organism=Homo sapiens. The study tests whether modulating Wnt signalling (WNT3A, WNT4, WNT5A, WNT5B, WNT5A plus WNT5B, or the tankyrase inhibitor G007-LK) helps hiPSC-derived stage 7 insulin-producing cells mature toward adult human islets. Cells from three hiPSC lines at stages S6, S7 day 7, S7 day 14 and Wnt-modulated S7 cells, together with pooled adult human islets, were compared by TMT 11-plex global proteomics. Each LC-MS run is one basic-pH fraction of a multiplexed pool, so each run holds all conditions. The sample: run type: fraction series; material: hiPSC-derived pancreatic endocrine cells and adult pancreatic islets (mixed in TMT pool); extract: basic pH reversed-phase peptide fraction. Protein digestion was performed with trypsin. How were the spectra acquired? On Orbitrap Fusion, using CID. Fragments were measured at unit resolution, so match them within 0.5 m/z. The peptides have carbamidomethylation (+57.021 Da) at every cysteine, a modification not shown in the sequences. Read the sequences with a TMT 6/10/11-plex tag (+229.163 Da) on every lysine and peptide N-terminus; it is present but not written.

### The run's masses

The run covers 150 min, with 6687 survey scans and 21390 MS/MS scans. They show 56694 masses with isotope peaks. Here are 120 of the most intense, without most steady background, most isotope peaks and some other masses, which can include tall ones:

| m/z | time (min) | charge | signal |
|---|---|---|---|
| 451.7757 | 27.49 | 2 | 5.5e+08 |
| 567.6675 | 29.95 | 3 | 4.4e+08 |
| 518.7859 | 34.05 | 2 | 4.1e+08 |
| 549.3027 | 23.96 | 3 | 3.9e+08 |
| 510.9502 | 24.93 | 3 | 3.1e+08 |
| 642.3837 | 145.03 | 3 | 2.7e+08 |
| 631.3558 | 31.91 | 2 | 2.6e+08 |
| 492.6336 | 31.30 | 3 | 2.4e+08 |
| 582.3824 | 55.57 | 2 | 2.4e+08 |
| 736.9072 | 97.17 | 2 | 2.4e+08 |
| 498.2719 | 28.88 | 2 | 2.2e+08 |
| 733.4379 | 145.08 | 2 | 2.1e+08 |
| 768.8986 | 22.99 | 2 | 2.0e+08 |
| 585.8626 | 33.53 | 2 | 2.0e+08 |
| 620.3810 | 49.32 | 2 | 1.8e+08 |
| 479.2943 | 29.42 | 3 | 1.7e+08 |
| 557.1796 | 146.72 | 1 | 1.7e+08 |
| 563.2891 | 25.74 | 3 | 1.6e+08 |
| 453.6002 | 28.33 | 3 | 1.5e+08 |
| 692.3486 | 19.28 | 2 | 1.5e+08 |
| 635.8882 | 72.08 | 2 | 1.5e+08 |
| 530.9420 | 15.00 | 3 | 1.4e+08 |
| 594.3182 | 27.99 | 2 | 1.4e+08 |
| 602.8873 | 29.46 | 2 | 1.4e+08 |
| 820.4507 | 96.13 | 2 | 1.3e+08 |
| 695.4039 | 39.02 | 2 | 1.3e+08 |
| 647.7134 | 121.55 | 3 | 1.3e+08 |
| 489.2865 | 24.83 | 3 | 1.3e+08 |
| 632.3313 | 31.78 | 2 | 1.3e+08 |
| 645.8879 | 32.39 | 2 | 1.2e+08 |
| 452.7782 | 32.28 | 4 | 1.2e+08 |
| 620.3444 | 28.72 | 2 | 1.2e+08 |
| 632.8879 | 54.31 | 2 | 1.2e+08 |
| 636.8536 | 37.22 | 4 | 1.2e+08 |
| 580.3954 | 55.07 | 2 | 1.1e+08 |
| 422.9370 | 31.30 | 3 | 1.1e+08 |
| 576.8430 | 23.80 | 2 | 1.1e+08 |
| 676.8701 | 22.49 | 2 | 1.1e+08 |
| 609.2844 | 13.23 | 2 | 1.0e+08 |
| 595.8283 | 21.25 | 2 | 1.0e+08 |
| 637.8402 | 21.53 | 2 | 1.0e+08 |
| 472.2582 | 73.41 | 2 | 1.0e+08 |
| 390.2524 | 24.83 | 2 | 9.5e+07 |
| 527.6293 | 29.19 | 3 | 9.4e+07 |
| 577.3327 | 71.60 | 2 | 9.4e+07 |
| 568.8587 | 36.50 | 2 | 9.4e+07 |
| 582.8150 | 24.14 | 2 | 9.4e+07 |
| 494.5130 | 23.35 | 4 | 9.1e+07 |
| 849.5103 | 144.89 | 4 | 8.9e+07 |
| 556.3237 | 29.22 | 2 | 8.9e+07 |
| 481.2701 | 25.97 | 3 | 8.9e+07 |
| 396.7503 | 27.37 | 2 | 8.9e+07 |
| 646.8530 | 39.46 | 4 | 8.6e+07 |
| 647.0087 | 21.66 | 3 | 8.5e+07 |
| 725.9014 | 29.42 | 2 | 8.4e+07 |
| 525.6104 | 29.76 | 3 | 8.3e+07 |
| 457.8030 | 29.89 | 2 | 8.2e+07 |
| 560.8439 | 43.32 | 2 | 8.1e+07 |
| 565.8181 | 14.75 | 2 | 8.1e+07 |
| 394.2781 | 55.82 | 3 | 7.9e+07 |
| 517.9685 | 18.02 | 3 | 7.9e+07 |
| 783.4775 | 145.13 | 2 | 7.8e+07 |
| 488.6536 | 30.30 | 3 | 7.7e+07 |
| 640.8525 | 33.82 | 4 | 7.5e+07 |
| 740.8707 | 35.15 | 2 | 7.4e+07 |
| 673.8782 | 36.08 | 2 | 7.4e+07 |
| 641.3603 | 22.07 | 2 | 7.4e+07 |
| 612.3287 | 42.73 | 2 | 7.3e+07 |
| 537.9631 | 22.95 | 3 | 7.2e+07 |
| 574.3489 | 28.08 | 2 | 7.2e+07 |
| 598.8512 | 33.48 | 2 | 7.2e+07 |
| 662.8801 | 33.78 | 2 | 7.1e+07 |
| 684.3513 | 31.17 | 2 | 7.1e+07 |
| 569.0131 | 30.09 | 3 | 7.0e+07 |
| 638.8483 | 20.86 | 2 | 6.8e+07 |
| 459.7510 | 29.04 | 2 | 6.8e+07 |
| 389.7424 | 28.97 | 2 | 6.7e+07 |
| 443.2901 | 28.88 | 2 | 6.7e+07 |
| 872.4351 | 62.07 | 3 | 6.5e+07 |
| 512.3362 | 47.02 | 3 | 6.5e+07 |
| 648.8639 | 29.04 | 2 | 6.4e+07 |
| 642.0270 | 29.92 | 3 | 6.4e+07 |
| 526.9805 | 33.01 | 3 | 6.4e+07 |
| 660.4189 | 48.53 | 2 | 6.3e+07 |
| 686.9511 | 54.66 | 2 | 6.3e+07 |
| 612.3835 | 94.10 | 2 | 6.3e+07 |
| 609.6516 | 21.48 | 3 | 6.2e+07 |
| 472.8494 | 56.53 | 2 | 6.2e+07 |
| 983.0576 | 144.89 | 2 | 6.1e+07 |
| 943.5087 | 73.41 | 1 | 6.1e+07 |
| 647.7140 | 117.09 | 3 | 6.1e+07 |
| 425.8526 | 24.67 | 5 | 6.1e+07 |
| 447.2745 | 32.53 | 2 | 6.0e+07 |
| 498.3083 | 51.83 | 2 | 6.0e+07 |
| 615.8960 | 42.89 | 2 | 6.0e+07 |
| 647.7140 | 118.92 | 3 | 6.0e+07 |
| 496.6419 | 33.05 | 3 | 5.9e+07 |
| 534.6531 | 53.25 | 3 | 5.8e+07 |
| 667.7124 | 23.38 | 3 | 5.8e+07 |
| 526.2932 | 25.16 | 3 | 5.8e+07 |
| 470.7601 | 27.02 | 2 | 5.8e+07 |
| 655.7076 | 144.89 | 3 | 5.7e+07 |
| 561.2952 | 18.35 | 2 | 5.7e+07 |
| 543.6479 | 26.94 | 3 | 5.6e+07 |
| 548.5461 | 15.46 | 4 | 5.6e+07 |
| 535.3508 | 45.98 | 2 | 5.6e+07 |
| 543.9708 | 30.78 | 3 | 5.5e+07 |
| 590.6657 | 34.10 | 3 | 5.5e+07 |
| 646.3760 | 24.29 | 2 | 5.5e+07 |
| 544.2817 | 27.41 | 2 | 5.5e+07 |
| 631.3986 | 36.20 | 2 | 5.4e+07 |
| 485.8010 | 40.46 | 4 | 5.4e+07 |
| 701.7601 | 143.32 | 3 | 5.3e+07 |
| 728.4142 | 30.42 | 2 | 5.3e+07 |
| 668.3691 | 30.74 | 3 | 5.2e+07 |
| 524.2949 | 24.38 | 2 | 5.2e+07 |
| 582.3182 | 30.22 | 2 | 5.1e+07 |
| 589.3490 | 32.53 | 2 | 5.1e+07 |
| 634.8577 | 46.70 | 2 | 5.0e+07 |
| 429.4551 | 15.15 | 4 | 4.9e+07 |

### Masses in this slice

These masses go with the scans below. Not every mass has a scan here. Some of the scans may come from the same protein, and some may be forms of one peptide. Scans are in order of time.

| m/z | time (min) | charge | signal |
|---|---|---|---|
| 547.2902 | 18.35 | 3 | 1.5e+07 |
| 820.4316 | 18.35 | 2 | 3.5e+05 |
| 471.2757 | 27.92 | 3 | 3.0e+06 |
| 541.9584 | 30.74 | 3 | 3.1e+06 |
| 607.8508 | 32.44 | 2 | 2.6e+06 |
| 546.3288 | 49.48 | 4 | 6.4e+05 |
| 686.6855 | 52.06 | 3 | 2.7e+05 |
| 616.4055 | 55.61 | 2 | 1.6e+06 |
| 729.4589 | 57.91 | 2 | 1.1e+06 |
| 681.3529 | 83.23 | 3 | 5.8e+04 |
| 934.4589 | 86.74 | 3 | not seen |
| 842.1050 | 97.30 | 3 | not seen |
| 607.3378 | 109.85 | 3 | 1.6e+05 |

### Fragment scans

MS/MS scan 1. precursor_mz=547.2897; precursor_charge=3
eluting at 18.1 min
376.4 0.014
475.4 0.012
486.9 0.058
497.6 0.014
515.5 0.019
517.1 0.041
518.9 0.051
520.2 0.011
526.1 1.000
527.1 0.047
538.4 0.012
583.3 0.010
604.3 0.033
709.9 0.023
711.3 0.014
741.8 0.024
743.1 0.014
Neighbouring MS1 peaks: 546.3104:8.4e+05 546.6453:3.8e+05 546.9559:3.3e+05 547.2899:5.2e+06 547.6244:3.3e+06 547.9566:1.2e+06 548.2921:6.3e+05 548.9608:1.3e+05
Best hit: M[Oxidation]REVCDEVK (highly likely)
Fragment assignments: {"518.9": "b(6)^2+", "604.3": "y(3)"}

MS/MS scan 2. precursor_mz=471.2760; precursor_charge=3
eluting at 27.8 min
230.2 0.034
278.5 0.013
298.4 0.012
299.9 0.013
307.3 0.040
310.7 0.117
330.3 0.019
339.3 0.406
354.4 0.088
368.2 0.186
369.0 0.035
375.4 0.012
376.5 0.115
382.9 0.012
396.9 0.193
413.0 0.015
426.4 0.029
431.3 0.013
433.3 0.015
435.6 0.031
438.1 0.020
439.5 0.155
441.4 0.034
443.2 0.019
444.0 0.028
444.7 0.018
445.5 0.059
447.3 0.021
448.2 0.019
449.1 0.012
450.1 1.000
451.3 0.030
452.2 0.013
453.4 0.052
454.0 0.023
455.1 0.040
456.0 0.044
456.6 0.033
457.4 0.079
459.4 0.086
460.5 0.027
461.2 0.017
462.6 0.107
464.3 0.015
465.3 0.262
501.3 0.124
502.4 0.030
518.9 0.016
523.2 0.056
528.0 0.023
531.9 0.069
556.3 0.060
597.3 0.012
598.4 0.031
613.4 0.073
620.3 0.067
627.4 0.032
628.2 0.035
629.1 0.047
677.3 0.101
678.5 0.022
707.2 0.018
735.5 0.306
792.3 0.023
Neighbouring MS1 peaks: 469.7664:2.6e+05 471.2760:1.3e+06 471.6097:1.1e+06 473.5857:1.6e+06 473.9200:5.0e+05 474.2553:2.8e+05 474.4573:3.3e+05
Best hit: ASLPHGPM[Oxidation]K (almost certain)
Fragment assignments: {"310.7": "y(3)^2+", "339.3": "y(4)^2+", "368.2": "b(5)^2+", "396.9": "b(6)^2+", "465.3": "parent-H2O^3+", "501.3": "b(3)", "502.4": "b(3) M+1", "523.2": "y(2)", "556.3": "y(8)^2+", "598.4": "b(4)", "620.3": "y(3)", "677.3": "y(4)", "678.5": "y(4) M+1", "735.5": "b(5)", "792.3": "b(6)"}

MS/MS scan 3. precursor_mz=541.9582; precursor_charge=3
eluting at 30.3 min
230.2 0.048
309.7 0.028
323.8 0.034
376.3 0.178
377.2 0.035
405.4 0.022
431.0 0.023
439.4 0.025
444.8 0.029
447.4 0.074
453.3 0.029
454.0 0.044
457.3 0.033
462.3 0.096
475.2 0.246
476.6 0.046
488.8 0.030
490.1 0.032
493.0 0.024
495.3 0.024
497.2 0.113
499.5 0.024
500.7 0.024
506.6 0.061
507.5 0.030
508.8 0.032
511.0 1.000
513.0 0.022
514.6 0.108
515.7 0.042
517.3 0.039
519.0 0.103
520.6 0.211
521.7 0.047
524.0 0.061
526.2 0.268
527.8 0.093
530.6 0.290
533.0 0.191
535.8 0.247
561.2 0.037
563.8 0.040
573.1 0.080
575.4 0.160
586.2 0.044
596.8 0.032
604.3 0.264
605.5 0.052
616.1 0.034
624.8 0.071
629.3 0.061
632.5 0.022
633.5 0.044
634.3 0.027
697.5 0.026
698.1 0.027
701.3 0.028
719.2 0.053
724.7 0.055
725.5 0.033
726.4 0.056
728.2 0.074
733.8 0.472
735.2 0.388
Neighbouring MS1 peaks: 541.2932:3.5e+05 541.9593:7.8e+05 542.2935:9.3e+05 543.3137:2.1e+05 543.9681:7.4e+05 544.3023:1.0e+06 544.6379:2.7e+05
Best hit: MREVCDEVK (almost certain)
Fragment assignments: {"376.3": "y(1)", "377.2": "y(1) M+1", "475.2": "y(2)", "511.0": "b(6)^2+", "517.3": "b(2)", "575.4": "b(7)^2+", "604.3": "y(3)"}

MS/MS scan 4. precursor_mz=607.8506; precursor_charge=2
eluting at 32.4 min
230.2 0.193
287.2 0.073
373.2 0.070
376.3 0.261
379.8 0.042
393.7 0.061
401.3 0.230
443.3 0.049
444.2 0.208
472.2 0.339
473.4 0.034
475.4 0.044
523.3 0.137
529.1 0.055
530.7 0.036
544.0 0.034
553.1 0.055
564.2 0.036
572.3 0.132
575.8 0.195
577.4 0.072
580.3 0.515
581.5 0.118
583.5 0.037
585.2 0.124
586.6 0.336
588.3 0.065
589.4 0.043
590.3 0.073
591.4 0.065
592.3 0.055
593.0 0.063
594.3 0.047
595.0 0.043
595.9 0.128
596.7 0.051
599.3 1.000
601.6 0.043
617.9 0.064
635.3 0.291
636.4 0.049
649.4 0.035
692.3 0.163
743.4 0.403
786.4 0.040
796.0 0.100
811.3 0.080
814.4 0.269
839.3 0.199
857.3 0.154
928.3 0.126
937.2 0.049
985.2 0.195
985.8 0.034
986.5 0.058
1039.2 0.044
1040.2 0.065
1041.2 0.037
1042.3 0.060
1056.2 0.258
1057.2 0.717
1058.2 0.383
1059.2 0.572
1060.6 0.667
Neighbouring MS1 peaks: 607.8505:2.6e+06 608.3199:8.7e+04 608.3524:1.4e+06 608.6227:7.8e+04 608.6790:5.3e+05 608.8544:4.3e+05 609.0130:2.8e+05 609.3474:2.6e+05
Best hit: GNAYGFK (almost certain)
Fragment assignments: {"287.2": "b(1)", "373.2": "a(2)", "376.3": "y(1)", "401.3": "b(2)", "444.2": "a(3)", "472.2": "b(3)", "523.3": "y(2)", "580.3": "y(3)", "581.5": "y(3) M+1", "635.3": "b(4)", "636.4": "b(4) M+1", "692.3": "b(5)", "743.4": "y(4)", "814.4": "y(5)", "839.3": "b(6)"}

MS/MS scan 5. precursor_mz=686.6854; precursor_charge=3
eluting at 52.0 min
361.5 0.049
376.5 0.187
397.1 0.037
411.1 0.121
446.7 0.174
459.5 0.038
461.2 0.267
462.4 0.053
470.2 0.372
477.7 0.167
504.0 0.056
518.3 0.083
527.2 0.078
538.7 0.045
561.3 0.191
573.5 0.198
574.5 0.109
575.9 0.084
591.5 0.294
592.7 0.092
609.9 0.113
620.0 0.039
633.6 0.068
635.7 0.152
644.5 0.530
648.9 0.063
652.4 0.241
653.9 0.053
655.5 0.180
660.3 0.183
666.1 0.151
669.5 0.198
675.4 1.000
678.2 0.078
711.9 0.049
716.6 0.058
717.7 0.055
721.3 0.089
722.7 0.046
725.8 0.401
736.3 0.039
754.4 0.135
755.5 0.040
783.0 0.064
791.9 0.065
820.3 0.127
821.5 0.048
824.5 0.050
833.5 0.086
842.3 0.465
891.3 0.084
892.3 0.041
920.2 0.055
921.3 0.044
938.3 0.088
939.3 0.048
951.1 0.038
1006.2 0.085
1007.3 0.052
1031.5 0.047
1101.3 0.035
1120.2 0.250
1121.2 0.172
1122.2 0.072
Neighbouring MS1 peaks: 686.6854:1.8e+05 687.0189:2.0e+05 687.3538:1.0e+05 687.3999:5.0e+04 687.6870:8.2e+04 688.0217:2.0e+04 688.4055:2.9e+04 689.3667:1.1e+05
Best hit: LCAM[Oxidation]VADNPSYNTK (almost certain)
Fragment assignments: {"376.5": "y(1)", "470.2": "y(6)^2+", "504.0": "b(7)^2+", "561.3": "b(8)^2+", "573.5": "y(3)-H2O", "591.5": "y(3)", "592.7": "y(3) M+1", "620.0": "y(9)^2+", "669.5": "y(10)^2+", "721.3": "b(4)", "725.8": "b(11)-H2O^2+", "754.4": "y(4)", "755.5": "y(4) M+1", "820.3": "b(5)", "821.5": "b(5) M+1", "824.5": "y(5)-NH3", "842.3": "b(13)^2+"}

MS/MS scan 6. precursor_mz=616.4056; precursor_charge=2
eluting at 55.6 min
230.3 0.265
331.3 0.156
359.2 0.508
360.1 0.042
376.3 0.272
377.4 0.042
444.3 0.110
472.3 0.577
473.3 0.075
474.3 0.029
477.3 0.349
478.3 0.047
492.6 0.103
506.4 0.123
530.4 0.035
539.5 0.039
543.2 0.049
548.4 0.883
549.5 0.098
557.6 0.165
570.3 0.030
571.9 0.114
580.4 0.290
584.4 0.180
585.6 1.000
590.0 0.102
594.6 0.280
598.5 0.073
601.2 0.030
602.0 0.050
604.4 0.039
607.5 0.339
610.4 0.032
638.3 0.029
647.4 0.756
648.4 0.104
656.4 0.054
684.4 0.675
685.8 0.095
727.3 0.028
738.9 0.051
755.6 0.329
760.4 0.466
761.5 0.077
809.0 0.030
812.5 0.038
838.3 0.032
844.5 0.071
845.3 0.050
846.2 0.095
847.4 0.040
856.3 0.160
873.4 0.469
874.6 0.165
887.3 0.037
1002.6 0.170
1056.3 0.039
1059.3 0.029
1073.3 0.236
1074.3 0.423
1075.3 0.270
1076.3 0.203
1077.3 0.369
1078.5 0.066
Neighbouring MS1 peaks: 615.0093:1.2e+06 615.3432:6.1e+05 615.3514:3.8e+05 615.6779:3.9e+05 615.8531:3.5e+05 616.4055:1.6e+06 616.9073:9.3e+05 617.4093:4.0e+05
Best hit: ELLVATK (almost certain)
Fragment assignments: {"331.3": "a(1)", "359.2": "b(1)", "360.1": "b(1) M+1", "376.3": "y(1)", "377.4": "y(1) M+1", "444.3": "a(2)", "472.3": "b(2)", "473.3": "b(2) M+1", "477.3": "y(2)", "478.3": "y(2) M+1", "530.4": "y(3)-H2O", "548.4": "y(3)", "549.5": "y(3) M+1", "585.6": "b(3)", "607.5": "parent-H2O^2+", "647.4": "y(4)", "648.4": "y(4) M+1", "684.4": "b(4)", "755.6": "b(5)", "760.4": "y(5)", "761.5": "y(5) M+1", "873.4": "y(6)", "874.6": "y(6) M+1"}

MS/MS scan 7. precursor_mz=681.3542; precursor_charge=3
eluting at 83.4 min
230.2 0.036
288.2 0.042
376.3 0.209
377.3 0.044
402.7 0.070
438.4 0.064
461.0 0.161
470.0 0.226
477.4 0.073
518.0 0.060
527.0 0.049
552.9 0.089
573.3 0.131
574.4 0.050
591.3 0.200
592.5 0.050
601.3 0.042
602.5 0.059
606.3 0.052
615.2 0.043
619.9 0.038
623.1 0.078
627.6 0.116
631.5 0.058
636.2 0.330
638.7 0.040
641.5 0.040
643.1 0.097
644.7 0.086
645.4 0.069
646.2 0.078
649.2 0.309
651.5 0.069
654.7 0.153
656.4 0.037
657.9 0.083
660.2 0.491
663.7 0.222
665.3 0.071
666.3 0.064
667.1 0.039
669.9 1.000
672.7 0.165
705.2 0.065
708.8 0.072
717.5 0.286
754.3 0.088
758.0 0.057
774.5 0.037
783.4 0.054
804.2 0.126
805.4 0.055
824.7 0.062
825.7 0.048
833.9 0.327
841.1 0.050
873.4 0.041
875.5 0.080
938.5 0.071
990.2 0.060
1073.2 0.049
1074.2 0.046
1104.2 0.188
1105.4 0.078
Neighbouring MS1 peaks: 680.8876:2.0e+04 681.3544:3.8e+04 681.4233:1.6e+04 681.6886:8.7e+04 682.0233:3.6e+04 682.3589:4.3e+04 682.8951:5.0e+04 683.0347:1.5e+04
Relative to scan 5, the neutral mass is about 15.99 Da lighter. The peaks in common include that scan's y(1), y(3), y(4), y(6)^2+ and y(9)^2+. Shifted by that mass, divided by the ion's charge: that scan's b(4) to 705.2, b(5) to 804.2, b(8)^2+ to 552.9, b(13)^2+ to 833.9.
Best hit: LCAMVADNPSYNTK (almost certain)
Fragment assignments: {"376.3": "y(1)", "377.3": "y(1) M+1", "470.0": "y(6)^2+", "477.4": "y(2)", "527.0": "y(7)^2+", "552.9": "b(8)^2+", "573.3": "y(3)-H2O", "591.3": "y(3)", "592.5": "y(3) M+1", "601.3": "b(9)^2+", "619.9": "y(9)^2+", "636.2": "b(10)-H2O^2+", "644.7": "b(10)^2+", "660.2": "y(10)-H2O^2+", "705.2": "b(4)", "717.5": "b(11)-H2O^2+", "754.3": "y(4)", "783.4": "b(12)^2+", "804.2": "b(5)", "833.9": "b(13)^2+", "875.5": "b(6)", "938.5": "y(6)"}

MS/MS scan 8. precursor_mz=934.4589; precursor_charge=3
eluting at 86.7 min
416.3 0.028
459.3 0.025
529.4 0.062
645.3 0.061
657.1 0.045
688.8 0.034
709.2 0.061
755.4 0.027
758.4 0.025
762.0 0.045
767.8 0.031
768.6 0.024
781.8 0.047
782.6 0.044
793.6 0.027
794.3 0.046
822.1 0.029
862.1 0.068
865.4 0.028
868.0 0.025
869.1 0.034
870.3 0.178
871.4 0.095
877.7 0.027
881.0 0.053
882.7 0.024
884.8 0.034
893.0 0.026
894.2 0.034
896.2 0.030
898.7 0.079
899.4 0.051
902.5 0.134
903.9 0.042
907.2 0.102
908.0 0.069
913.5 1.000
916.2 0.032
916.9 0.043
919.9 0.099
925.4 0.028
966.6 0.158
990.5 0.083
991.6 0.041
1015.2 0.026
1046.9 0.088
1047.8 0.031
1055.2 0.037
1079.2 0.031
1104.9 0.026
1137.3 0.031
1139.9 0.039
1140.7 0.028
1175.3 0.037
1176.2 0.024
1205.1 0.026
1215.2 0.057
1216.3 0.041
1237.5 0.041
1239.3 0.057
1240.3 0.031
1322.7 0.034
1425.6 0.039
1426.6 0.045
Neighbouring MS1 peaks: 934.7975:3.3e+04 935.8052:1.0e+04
Best hit: VSLPEDGQCPLHCEQIGEM[Oxidation]K (almost certain)
Fragment assignments: {"709.2": "y(4)", "755.4": "b(5)", "781.8": "b(12)^2+", "870.3": "b(6)", "871.4": "b(6) M+1", "966.6": "y(14)^2+", "990.5": "b(15)^2+", "1046.9": "b(16)^2+", "1139.9": "b(18)^2+", "1239.3": "y(8)", "1240.3": "y(8) M+1", "1425.6": "b(11)"}

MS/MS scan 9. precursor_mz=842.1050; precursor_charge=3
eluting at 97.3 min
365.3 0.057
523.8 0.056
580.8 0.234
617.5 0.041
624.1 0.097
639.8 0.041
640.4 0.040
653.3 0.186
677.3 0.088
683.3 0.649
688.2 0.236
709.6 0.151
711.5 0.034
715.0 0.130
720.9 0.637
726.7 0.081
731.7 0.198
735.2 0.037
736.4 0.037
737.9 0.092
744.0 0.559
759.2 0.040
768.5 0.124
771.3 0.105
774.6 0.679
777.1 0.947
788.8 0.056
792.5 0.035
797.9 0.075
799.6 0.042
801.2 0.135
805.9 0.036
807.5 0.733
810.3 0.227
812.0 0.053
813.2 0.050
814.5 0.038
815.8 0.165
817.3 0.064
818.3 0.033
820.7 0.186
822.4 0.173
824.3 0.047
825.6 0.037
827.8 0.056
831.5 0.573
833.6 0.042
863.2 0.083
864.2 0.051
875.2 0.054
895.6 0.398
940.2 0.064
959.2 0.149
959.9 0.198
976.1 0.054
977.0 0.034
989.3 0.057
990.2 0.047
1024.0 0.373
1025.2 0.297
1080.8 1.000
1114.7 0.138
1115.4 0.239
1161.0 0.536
Best hit: TEDNKLSQSSIQQELCVS (almost certain)
Fragment assignments: {"365.3": "y(3)", "580.8": "b(6)^2+", "624.1": "b(7)^2+", "688.2": "b(8)^2+", "731.7": "b(9)^2+", "735.2": "y(6)", "822.4": "b(11)-H2O^2+", "831.5": "b(11)^2+", "863.2": "y(7)", "864.2": "y(7) M+1", "895.6": "b(12)^2+", "959.9": "b(13)^2+", "1024.0": "b(14)^2+", "1080.8": "b(15)^2+", "1161.0": "b(16)^2+"}

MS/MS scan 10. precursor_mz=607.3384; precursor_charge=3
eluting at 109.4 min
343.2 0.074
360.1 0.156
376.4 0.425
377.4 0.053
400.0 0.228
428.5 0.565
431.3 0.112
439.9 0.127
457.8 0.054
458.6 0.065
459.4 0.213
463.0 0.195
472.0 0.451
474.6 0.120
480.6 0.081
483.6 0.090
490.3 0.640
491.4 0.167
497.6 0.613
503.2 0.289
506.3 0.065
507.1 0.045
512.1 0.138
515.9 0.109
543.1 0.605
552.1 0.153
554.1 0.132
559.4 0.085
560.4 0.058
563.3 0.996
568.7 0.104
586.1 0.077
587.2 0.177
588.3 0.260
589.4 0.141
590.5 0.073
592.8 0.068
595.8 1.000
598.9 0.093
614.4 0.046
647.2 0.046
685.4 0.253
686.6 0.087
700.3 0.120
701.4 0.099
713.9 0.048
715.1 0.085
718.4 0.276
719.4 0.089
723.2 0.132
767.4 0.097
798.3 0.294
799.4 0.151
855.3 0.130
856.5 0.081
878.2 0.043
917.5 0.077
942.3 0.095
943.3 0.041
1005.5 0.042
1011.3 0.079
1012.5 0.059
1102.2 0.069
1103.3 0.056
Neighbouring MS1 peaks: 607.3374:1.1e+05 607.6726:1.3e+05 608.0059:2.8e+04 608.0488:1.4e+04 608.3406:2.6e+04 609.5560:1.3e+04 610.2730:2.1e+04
Best hit: AALEALGSCLNN[Deamidated]K (about even) or AALEALGSCLN[Deamidated]NK (about even)
Fragment assignments (best match): {"376.4": "y(1)", "377.4": "y(1) M+1", "400.0": "b(6)^2+", "428.5": "b(7)^2+", "439.9": "y(5)^2+", "472.0": "b(8)^2+", "483.6": "y(6)^2+", "512.1": "y(7)^2+", "543.1": "b(9)-H2O^2+", "552.1": "b(9)^2+", "568.7": "y(8)^2+", "587.2": "y(3)-H2O", "588.3": "y(3)-NH3", "614.4": "b(4)", "685.4": "b(5)", "686.6": "b(5) M+1", "700.3": "y(4)-H2O", "713.9": "b(12)-H2O^2+", "718.4": "y(4)", "719.4": "y(4) M+1", "723.2": "b(12)^2+", "798.3": "b(6)", "799.4": "b(6) M+1", "855.3": "b(7)", "856.5": "b(7) M+1", "878.2": "y(5)", "1005.5": "y(7)-NH3"}

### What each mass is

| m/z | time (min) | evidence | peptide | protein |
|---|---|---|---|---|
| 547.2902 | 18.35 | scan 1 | M[Oxidation]REVCDEVK | SHMT2 |
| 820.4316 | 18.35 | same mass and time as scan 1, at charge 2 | M[Oxidation]REVCDEVK | SHMT2 |
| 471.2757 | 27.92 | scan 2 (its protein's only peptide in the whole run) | ASLPHGPM[Oxidation]K | HYCC1 (rests on one peptide) |
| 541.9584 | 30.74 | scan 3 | MREVCDEVK | SHMT2 |
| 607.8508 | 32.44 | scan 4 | GNAYGFK | DAAM1 |
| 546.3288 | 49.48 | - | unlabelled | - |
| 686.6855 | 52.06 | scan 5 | LCAM[Oxidation]VADNPSYNTK | LIG3 |
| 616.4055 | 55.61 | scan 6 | ELLVATK | MEN1 |
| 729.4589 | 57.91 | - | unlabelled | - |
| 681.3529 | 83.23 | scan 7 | LCAMVADNPSYNTK | LIG3 |
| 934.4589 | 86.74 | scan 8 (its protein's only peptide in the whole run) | VSLPEDGQCPLHCEQIGEM[Oxidation]K | CDK5RAP2 (rests on one peptide) |
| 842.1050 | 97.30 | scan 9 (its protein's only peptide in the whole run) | TEDNKLSQSSIQQELCVS | ZC3H13 (rests on one peptide) |
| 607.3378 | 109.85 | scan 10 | AALEALGSCLNN[Deamidated]K (site uncertain) | SHMT2 |

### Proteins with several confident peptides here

- Scans 1, 3 and 10: 2 peptides of Serine hydroxymethyltransferase, mitochondrial (SHMT2, P34897). These scans cover residues 83-95 and 237-245 of its 504 residues.